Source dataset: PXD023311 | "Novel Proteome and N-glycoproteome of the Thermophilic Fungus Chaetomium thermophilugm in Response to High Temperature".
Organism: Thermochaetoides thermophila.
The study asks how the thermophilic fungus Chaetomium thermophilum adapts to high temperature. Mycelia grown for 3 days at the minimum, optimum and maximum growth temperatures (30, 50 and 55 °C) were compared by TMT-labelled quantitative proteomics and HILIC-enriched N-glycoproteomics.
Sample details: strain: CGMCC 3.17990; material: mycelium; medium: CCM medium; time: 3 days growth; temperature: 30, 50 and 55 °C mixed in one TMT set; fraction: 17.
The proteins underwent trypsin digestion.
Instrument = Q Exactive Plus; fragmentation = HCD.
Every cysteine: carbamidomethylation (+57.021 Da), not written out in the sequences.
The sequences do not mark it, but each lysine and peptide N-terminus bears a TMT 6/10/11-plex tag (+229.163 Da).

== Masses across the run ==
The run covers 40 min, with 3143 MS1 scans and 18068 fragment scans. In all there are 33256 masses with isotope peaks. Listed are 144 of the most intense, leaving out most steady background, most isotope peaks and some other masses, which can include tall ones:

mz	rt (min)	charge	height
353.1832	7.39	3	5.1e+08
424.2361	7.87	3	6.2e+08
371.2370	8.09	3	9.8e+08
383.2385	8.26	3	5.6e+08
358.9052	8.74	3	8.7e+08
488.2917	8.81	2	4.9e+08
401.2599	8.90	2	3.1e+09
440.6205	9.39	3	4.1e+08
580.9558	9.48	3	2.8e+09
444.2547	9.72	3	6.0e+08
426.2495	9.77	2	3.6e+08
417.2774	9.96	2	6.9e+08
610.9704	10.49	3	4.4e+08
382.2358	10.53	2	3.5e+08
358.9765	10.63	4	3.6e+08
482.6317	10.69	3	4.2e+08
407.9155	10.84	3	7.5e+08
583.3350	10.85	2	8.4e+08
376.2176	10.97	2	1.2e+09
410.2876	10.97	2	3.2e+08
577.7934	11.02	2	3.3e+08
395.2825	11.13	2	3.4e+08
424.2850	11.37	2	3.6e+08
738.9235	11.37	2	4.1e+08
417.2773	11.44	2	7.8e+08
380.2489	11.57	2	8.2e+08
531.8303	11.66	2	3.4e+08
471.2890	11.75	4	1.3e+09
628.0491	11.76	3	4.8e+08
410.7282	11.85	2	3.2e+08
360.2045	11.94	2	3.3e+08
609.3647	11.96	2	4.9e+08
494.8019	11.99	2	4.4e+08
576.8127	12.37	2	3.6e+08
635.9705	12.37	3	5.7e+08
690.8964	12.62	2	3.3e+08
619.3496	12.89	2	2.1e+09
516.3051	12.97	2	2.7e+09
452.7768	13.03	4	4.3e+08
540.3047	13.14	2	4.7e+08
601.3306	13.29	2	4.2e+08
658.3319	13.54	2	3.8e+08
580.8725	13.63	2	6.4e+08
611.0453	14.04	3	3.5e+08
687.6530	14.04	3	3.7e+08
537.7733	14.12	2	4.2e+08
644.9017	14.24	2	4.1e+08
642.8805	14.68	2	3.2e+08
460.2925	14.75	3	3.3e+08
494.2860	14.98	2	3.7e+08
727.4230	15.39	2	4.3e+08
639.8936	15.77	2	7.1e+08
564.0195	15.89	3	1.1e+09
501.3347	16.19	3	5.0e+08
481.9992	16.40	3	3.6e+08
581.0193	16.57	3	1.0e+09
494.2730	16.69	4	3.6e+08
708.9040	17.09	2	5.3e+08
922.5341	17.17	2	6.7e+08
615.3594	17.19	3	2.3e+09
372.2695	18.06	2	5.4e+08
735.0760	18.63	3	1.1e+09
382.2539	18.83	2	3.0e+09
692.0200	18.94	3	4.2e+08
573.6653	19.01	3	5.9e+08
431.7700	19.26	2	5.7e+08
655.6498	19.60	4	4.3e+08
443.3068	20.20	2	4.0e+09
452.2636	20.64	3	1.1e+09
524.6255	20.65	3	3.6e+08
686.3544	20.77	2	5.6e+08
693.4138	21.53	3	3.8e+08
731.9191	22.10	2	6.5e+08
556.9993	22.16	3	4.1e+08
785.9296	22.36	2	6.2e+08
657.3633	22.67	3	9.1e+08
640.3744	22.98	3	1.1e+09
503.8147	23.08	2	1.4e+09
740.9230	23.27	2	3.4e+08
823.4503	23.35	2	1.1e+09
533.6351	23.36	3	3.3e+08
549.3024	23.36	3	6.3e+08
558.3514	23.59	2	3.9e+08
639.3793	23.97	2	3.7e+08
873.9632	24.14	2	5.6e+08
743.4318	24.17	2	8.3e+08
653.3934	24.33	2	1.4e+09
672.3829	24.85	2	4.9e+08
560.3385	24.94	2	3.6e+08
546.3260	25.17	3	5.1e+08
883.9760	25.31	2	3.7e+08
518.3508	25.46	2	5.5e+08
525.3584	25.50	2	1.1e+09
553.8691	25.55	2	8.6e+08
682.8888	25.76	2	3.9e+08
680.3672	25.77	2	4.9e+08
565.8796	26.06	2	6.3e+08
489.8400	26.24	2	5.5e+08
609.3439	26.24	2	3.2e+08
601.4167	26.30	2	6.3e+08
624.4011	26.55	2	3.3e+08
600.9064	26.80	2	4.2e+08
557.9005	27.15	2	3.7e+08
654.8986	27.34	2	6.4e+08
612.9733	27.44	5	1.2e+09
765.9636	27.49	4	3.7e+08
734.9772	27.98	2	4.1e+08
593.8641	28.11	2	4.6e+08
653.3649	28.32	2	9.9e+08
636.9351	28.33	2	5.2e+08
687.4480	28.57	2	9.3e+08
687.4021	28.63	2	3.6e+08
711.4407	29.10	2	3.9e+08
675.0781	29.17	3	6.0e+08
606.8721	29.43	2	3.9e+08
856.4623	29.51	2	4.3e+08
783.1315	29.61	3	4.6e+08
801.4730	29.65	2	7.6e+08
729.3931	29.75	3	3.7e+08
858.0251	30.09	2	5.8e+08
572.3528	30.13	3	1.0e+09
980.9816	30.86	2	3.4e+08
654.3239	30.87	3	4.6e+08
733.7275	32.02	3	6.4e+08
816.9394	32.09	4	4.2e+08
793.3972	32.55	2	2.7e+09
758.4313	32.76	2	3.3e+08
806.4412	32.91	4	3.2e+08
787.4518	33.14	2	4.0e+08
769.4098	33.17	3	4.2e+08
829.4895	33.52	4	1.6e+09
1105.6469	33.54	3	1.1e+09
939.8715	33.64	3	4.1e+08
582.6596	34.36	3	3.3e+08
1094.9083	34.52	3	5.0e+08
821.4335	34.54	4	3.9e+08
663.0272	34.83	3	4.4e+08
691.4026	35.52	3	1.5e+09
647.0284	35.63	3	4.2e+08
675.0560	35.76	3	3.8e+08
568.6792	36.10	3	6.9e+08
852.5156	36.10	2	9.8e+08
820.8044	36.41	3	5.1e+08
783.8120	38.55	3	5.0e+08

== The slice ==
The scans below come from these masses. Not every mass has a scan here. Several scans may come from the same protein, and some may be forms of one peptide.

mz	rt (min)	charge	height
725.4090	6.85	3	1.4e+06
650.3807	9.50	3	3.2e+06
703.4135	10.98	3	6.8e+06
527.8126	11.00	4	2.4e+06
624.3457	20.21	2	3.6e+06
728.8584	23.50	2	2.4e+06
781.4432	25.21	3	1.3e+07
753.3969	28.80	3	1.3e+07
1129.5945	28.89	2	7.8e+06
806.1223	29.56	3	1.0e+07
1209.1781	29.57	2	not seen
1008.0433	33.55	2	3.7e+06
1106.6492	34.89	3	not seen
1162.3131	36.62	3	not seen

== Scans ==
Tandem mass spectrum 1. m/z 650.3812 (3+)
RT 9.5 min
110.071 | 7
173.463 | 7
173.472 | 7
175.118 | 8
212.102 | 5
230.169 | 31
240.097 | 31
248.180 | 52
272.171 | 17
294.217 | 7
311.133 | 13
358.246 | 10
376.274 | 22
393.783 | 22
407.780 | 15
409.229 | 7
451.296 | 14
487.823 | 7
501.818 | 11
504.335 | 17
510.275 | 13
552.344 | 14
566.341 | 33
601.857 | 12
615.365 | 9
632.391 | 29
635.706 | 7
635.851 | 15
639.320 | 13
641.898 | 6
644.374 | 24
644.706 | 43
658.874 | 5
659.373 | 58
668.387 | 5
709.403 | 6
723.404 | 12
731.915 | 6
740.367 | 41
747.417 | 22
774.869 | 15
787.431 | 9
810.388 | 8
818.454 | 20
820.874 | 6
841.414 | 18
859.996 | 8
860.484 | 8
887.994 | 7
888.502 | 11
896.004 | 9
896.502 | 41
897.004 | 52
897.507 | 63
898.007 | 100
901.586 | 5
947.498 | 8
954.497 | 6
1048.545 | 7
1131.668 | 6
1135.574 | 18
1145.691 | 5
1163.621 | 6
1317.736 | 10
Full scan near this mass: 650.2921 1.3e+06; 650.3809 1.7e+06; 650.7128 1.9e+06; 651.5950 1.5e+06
What each peak is: 376.274 [y1], 504.335 [y2], 632.391 [y3], 747.417 [y4], 818.454 [y5], 947.498 [y6], 1048.545 [y7], 1135.574 [y8], 294.217 [b1(2+)], 358.246 [b2(2+)], 407.780 [b3(2+)], 901.586 [b4], 451.296 [b4(2+)], 501.818 [b5(2+)], 1131.668 [b6], 566.341 [b6(2+)], 601.857 [b7(2+)], 1317.736 [b8], 659.373 [b8(2+)], 723.404 [b9(2+)], 787.431 [b10(2+)], 615.365 [y3-NH3], 644.374 [parent-H2O(3+)], 644.706 [parent-NH3(3+)], 230.169 [cleaved tag]
First choice: KQVSTEADQQK, probability 0.99
Source protein: Signal recognition particle subunit SRP68 (CTHT_0033730, G0S5V2, Chaetomium thermophilum)

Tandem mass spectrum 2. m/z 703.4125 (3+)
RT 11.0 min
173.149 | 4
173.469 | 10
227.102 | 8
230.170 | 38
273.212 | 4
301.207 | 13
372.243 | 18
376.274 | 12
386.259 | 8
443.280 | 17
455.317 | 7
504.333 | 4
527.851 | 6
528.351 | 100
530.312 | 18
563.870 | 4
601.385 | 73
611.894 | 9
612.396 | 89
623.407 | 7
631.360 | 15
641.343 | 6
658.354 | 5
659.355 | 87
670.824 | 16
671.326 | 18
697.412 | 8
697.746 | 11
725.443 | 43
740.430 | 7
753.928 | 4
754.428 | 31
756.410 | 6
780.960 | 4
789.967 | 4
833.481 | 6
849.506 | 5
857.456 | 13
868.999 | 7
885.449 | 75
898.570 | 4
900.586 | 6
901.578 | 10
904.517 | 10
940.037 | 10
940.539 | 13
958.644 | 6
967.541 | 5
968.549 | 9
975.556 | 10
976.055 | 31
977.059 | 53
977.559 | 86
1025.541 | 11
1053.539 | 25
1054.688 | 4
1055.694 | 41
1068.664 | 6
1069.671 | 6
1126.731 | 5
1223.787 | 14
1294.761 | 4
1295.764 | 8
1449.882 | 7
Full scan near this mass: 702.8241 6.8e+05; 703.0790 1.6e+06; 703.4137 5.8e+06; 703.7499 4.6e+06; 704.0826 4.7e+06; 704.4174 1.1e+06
What each peak is: 376.274 [y1], 504.333 [y2], 601.385 [y3], 958.644 [y4], 1055.694 [y5], 528.351 [y5(2+)], 1126.731 [y6], 563.870 [y6(2+)], 1223.787 [y7], 612.396 [y7(2+)], 1449.882 [y9], 725.443 [y9(2+)], 789.967 [y10(2+)], 833.481 [y11(2+)], 868.999 [y12(2+)], 904.517 [y13(2+)], 301.207 [b1], 372.243 [b2], 443.280 [b3], 530.312 [b4], 659.355 [b5], 756.410 [b6], 885.449 [b7], 1053.539 [b9], 754.428 [b11(2+)], 780.960 [y10-H2O(2+)], 641.343 [b5-H2O], 273.212 [a1], 631.360 [a5], 857.456 [a7], 1025.541 [a9], 697.412 [parent-H2O(3+)], 227.102 [internal EP], 455.317 [internal PK], 623.407 [internal PAPK], 849.506 [internal PEPAPK], 230.170 [cleaved tag], 697.746 [parent-H2O(3+) M+1]
First choice: AAASEPEPAPKPQK, probability 0.99
Source protein: Signal recognition particle subunit SRP68 (CTHT_0033730, G0S5V2, Chaetomium thermophilum)

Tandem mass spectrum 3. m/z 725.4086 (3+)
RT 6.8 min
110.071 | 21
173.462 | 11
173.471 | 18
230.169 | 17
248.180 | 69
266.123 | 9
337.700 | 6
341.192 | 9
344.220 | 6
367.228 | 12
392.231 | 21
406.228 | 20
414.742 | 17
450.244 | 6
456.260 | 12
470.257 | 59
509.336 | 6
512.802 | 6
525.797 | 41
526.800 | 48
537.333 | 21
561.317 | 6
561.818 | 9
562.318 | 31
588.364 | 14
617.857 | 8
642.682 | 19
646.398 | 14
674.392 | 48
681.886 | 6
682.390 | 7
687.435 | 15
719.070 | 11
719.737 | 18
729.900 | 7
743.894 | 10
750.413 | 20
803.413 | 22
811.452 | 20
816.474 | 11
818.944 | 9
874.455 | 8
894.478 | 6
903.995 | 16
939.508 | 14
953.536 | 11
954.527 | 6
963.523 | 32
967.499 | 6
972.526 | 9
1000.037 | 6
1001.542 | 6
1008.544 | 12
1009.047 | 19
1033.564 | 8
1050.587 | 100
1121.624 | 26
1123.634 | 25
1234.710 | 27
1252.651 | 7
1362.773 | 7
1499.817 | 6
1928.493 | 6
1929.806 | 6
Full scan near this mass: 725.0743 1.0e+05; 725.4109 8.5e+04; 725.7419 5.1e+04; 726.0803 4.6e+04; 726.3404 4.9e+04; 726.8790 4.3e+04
What each peak is: no assignments
First choice: unknown

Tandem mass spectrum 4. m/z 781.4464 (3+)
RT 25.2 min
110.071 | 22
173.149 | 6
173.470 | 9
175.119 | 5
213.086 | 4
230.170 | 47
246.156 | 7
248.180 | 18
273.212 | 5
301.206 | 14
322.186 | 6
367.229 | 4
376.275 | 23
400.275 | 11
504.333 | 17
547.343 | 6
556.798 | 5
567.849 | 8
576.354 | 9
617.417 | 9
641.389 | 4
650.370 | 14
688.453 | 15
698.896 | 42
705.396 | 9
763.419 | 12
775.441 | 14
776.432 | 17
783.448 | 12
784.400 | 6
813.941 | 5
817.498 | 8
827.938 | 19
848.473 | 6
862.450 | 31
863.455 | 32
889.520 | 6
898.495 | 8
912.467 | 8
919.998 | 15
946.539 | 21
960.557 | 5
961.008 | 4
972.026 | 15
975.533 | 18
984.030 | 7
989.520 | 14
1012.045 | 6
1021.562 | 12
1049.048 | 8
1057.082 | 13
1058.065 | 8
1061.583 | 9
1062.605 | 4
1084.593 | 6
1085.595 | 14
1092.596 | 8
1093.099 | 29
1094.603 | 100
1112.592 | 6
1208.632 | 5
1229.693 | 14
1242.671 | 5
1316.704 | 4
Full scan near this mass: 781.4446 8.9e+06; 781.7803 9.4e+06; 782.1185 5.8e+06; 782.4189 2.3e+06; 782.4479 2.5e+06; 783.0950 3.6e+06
What each peak is: 376.275 [y1], 504.333 [y2], 617.417 [y3], 688.453 [y4], 817.498 [y5], 946.539 [y6], 1208.632 [y8], 783.448 [y9(2+)], 898.495 [y11(2+)], 972.026 [y12(2+)], 1021.562 [y13(2+)], 301.206 [b1], 400.275 [b2], 547.343 [b3], 567.849 [b6(2+)], 641.389 [b7(2+)], 698.896 [b8(2+)], 763.419 [b9(2+)], 827.938 [b10(2+)], 863.455 [b11(2+)], 919.998 [b12(2+)], 984.030 [b13(2+)], 273.212 [a1], 775.441 [parent-H2O(3+)], 230.170 [cleaved tag]
First choice: AVFTEKFDEEAIQK, probability 0.99
Source protein: Protein disulfide-isomerase (CTHT_0067360, G0SGS2, Chaetomium thermophilum)

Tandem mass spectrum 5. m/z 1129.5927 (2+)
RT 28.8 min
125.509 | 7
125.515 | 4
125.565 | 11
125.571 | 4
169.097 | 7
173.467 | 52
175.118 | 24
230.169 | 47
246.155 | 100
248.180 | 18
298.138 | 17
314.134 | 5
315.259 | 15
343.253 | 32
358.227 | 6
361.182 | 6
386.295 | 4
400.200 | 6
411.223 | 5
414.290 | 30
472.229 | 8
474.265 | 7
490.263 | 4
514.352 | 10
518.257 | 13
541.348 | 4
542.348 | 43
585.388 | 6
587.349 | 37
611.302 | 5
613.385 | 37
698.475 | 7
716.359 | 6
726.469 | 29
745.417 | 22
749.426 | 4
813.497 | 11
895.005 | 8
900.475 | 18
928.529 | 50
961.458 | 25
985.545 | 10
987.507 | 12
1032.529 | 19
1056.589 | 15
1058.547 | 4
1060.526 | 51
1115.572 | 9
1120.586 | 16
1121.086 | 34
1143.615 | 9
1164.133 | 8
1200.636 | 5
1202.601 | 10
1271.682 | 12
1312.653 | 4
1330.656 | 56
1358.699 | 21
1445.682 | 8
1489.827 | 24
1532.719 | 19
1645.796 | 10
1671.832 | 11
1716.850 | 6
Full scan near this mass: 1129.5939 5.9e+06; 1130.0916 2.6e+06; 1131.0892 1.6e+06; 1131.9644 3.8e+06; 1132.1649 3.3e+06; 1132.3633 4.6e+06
What each peak is: 175.118 [y1], 246.155 [y2], 361.182 [y3], 474.265 [y4], 587.349 [y5], 900.475 [y8], 987.507 [y9], 1058.547 [y10], 1115.572 [y11], 1202.601 [y12], 1330.656 [y14], 1445.682 [y15], 1532.719 [y16], 1645.796 [y17], 343.253 [b1], 414.290 [b2], 542.348 [b3], 613.385 [b4], 726.469 [b5], 813.497 [b6], 928.529 [b7], 985.545 [b8], 1056.589 [b9], 1143.615 [b10], 1200.636 [b11], 1271.682 [b12], 1358.699 [b13], 1671.832 [b16], 1312.653 [y14-H2O], 315.259 [a1], 386.295 [a2], 514.352 [a3], 585.388 [a4], 698.475 [a5], 1120.586 [parent-H2O(2+)], 1121.086 [parent-NH3(2+)], 314.134 [internal PTD], 230.169 [cleaved tag]
First choice: LAQALSDGASGASPTDILDAR, probability 0.99
Source protein: Signal recognition particle subunit SRP68 (CTHT_0033730, G0S5V2, Chaetomium thermophilum)

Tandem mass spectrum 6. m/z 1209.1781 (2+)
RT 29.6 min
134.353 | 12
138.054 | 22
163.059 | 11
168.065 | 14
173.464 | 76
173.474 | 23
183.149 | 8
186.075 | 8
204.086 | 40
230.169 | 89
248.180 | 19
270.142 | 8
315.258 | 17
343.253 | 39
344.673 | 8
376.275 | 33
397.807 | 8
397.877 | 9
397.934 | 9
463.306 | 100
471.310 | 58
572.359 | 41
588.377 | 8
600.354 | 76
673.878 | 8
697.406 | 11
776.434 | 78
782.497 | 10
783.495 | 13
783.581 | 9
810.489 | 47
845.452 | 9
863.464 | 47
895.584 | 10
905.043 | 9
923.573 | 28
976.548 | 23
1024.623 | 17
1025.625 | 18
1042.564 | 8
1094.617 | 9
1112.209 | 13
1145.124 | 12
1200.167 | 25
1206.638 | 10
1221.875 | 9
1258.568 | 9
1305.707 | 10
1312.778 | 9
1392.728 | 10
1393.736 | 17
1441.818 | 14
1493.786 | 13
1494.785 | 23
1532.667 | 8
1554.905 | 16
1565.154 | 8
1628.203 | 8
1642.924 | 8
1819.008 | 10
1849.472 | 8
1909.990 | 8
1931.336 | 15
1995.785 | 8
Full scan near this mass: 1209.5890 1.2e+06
What each peak is: 376.275 [y1], 463.306 [y2], 776.434 [y5], 863.464 [y6], 976.548 [y7], 1206.638 [y9], 1305.707 [y10], 1392.728 [y11], 1493.786 [y12], 343.253 [b1], 471.310 [b2], 600.354 [b3], 697.406 [b4], 810.489 [b5], 923.573 [b6], 1024.623 [b7], 845.452 [y6-H2O], 1094.617 [b8-NH3], 315.258 [a1], 572.359 [a3], 782.497 [a5], 895.584 [a6], 1200.167 [parent-NH3(2+)], 230.169 [cleaved tag], 783.495 [a5 M+1], 1025.625 [b7 M+1], 1393.736 [y11 M+1], 1494.785 [y12 M+1]
First choice: IQEPIITSVTELSPTDSK via the M+1 peak, probability 0.99
Source protein: Nudix hydrolase domain-containing protein (CTHT_0021670, G0S3L3, Chaetomium thermophilum)

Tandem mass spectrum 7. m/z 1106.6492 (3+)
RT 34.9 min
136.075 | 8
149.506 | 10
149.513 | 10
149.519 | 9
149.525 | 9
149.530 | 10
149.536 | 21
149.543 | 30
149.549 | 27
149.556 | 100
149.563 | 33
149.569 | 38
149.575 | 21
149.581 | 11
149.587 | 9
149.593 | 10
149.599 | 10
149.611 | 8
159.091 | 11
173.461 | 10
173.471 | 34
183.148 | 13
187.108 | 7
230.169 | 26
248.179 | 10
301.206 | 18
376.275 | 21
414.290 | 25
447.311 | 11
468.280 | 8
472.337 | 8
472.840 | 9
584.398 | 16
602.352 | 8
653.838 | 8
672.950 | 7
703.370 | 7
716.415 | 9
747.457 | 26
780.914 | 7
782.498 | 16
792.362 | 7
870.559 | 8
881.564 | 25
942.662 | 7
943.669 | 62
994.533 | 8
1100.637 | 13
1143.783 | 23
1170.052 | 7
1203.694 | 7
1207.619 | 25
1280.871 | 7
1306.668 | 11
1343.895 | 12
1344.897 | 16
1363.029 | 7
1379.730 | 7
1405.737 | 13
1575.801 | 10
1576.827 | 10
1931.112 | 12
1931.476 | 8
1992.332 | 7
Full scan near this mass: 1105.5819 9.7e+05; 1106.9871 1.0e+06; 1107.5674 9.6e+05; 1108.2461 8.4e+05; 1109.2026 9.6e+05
What each peak is: no assignments
First choice: none found

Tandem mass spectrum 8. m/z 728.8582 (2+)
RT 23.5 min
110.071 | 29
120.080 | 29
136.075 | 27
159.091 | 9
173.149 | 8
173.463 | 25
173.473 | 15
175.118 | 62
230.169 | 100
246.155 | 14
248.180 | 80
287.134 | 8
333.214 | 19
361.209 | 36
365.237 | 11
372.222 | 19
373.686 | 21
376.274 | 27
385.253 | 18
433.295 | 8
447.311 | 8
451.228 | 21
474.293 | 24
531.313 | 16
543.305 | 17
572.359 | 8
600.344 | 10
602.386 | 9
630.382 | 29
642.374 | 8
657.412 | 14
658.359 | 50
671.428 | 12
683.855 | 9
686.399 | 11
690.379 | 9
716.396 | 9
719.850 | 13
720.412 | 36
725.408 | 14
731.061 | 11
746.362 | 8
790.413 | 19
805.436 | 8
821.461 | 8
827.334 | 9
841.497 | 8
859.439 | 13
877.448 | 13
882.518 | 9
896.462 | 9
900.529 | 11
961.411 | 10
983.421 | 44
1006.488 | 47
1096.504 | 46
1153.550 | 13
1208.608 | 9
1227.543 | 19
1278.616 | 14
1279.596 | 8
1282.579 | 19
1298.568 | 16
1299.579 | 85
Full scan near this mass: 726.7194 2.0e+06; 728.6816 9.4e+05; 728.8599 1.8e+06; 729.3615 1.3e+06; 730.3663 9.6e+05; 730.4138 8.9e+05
What each peak is: 175.118 [y1], 451.228 [y3], 827.334 [y6], 983.421 [y8], 1096.504 [y9], 361.209 [b1], 474.293 [b2], 531.313 [b3], 630.382 [b4], 790.413 [b5], 877.448 [b6], 1006.488 [b7], 1153.550 [b8], 287.134 [y2-NH3], 859.439 [b6-H2O], 333.214 [a1], 602.386 [a4], 719.850 [parent-H2O(2+)], 120.080 [imm F], 230.169 [cleaved tag]
First choice: MLGVCSEFER, probability 0.99
Source protein: Xylanolytic transcriptional activator regulatory domain-containing protein (CTHT_0029070, G0S819, Chaetomium thermophilum)

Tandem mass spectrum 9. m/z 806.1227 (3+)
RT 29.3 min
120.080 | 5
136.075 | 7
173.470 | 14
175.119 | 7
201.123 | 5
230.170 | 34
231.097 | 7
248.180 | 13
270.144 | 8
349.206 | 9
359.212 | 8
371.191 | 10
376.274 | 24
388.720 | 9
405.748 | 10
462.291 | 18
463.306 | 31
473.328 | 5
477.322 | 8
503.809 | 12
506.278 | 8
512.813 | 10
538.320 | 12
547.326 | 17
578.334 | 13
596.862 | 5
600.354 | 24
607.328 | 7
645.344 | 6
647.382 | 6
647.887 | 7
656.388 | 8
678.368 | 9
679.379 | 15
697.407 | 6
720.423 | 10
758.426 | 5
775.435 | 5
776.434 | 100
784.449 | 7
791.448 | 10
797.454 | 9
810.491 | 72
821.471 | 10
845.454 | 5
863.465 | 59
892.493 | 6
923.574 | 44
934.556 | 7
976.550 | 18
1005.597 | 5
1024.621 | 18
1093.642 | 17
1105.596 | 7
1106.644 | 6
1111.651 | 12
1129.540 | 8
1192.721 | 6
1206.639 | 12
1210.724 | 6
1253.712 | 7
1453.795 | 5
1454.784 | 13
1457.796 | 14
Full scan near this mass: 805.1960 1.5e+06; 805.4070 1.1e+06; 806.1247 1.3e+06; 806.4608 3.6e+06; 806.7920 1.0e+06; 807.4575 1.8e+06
What each peak is: 376.274 [y1], 463.306 [y2], 578.334 [y3], 679.379 [y4], 776.434 [y5], 388.720 [y5(2+)], 863.465 [y6], 976.550 [y7], 1105.596 [y8], 1206.639 [y9], 600.354 [b3], 697.407 [b4], 810.491 [b5], 923.574 [b6], 1024.621 [b7], 1111.651 [b8], 1210.724 [b9], 758.426 [y5-H2O], 845.454 [y6-H2O], 1093.642 [b8-H2O], 1192.721 [b9-H2O], 201.123 [internal VT], 231.097 [internal TE], 230.170 [cleaved tag]
First choice: IQEPIITSVTELSPTDSK, probability 0.99
Source protein: Nudix hydrolase domain-containing protein (CTHT_0021670, G0S3L3, Chaetomium thermophilum)

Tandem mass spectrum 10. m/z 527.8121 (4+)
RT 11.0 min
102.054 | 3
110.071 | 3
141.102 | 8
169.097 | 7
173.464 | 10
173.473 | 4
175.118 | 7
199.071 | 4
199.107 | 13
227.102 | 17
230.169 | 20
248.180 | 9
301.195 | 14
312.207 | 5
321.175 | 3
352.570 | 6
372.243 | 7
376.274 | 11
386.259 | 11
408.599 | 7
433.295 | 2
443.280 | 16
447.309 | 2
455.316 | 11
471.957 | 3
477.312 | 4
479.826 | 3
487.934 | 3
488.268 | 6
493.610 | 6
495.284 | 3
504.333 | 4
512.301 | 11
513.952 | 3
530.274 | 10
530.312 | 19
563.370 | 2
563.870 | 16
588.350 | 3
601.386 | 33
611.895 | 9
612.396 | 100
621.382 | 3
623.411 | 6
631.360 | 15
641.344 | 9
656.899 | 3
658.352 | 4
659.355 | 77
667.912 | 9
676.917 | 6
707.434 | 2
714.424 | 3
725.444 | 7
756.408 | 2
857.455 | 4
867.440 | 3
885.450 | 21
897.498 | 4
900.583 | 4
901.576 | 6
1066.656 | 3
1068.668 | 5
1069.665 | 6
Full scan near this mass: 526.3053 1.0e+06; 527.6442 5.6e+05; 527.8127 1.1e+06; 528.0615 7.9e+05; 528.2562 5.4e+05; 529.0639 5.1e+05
The same neutral mass as scan 2, in a different charge state and at about the same time. Recurring here: that scan's b6, b7, y1, y2, y3, y6(2+), y7(2+) and y9(2+).
What each peak is: 376.274 [y1], 504.333 [y2], 601.386 [y3], 301.195 [y3(2+)], 479.826 [y4(2+)], 352.570 [y5(3+)], 563.870 [y6(2+)], 612.396 [y7(2+)], 408.599 [y7(3+)], 676.917 [y8(2+)], 725.444 [y9(2+)], 372.243 [b2], 443.280 [b3], 530.312 [b4], 659.355 [b5], 756.408 [b6], 885.450 [b7], 667.912 [y8-H2O(2+)], 512.301 [b4-H2O], 641.344 [b5-H2O], 867.440 [b7-H2O], 631.360 [a5], 857.455 [a7], 141.102 [internal PA-CO], 169.097 [internal PA], 199.107 [internal EP-CO], 227.102 [internal EP], 455.316 [internal PK], 102.054 [imm E], 230.169 [cleaved tag]
First choice: AAASEPEPAPKPQK, probability 0.99
Source protein: Signal recognition particle subunit SRP68 (CTHT_0033730, G0S5V2, Chaetomium thermophilum)

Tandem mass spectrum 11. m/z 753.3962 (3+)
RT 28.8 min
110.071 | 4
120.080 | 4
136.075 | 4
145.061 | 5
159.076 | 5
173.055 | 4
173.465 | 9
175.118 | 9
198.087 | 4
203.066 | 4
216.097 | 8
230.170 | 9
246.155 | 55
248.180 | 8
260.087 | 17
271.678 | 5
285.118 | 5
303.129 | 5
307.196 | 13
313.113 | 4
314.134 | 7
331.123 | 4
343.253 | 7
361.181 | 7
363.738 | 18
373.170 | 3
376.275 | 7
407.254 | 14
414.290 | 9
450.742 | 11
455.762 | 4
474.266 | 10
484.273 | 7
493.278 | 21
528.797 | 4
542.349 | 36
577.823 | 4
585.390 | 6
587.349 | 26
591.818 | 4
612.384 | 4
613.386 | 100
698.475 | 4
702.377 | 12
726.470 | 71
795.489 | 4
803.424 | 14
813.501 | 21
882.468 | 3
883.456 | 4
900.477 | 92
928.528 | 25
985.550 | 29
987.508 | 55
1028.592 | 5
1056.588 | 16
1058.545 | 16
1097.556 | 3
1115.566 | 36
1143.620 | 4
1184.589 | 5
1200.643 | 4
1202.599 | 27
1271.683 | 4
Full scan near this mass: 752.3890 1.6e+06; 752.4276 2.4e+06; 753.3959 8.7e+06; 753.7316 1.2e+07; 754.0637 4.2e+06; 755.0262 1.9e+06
The same neutral mass as scan 5, in a different charge state and at about the same time. Shared peaks include that scan's y3, y4, y5, y8, y9, y10, y11 and y12.
What each peak is: 175.118 [y1], 246.155 [y2], 361.181 [y3], 474.266 [y4], 587.349 [y5], 702.377 [y6], 803.424 [y7], 900.477 [y8], 450.742 [y8(2+)], 987.508 [y9], 1058.545 [y10], 1115.566 [y11], 1202.599 [y12], 343.253 [b1], 414.290 [b2], 542.349 [b3], 613.386 [b4], 726.470 [b5], 813.501 [b6], 928.528 [b7], 985.550 [b8], 1056.588 [b9], 1143.620 [b10], 1200.643 [b11], 1271.683 [b12], 882.468 [y8-H2O], 883.456 [y8-NH3], 1097.556 [y11-H2O], 1184.589 [y12-H2O], 795.489 [b6-H2O], 585.390 [a4], 698.475 [a5], 1028.592 [a9], 145.061 [internal SG], 159.076 [internal AS], 173.055 [internal DG], 198.087 [internal GAS-H2O], 203.066 [internal SD], 216.097 [internal GAS], 260.087 [internal SDG], 303.129 [internal SGAS], 314.134 [internal PTD], 331.123 [internal SDGA], 373.170 [internal LSDG], 230.170 [cleaved tag]
First choice: LAQALSDGASGASPTDILDAR, probability 0.99
Source protein: Signal recognition particle subunit SRP68 (CTHT_0033730, G0S5V2, Chaetomium thermophilum)

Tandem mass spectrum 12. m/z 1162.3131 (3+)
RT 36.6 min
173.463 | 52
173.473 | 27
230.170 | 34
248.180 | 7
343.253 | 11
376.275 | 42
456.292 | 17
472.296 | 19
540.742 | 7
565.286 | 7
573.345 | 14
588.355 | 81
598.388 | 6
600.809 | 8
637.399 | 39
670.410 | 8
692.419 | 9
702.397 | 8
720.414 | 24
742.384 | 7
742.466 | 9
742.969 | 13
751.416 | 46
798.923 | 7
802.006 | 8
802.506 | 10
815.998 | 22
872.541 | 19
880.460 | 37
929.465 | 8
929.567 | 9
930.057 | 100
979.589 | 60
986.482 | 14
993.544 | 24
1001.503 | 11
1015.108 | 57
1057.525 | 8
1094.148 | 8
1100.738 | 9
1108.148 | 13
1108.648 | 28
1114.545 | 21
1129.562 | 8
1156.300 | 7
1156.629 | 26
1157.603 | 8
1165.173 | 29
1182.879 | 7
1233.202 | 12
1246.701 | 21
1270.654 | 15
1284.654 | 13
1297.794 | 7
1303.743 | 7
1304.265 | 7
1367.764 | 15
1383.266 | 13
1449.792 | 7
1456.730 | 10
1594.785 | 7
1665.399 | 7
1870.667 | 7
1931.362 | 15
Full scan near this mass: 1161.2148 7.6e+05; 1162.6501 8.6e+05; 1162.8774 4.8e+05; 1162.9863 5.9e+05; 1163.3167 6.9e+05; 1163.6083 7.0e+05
What each peak is: 376.275 [y1], 588.355 [y3], 751.416 [y4], 880.460 [y5], 993.544 [y6], 1270.654 [y8], 1456.730 [y9], 1001.503 [y14(2+)], 1383.266 [y19(2+)], 343.253 [b1], 472.296 [b2], 573.345 [b3], 720.414 [b4], 637.399 [b7(2+)], 742.466 [b9(2+)], 815.998 [b10(2+)], 872.541 [b11(2+)], 930.057 [b12(2+)], 979.589 [b13(2+)], 1015.108 [b14(2+)], 1108.148 [b15(2+)], 1165.173 [b16(2+)], 1246.701 [b17(2+)], 1367.764 [b19(2+)], 702.397 [b4-H2O], 692.419 [a4], 230.170 [cleaved tag], 742.969 [b9(2+) M+1], 1108.648 [b15(2+) M+1]
First choice: LETFPVKPLFLDVAWNYIEYPDK, probability 0.99
Source protein: Signal recognition particle subunit SRP68 (CTHT_0033730, G0S5V2, Chaetomium thermophilum)

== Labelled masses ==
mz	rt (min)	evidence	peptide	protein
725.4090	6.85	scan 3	unknown	-
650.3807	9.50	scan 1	KQVSTEADQQK	Signal recognition particle subunit SRP68 (G0S5V2)
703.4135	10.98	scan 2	AAASEPEPAPKPQK	Signal recognition particle subunit SRP68 (G0S5V2)
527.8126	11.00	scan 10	AAASEPEPAPKPQK	Signal recognition particle subunit SRP68 (G0S5V2)
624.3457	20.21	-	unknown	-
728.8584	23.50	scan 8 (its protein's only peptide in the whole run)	MLGVCSEFER	Xylanolytic transcriptional activator regulatory domain-containing protein (G0S819) (rests on one peptide)
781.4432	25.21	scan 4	AVFTEKFDEEAIQK	Protein disulfide-isomerase (G0SGS2)
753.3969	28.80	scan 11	LAQALSDGASGASPTDILDAR	Signal recognition particle subunit SRP68 (G0S5V2)
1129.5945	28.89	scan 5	LAQALSDGASGASPTDILDAR	Signal recognition particle subunit SRP68 (G0S5V2)
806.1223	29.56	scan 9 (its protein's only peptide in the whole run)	IQEPIITSVTELSPTDSK	Nudix hydrolase domain-containing protein (G0S3L3) (rests on one peptide)
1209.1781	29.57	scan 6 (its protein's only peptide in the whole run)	IQEPIITSVTELSPTDSK via the M+1 peak	Nudix hydrolase domain-containing protein (G0S3L3) (rests on one peptide)
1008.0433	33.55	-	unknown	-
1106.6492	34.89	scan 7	unknown	-
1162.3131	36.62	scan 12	LETFPVKPLFLDVAWNYIEYPDK	Signal recognition particle subunit SRP68 (G0S5V2)

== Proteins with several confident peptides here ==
- Scans 1, 2, 5, 10, 11 and 12: 4 peptides of Signal recognition particle subunit SRP68 (CTHT_0033730, G0S5V2, Chaetomium thermophilum). These scans cover residues 116-136, 564-586 and 596-620 of its 628 residues.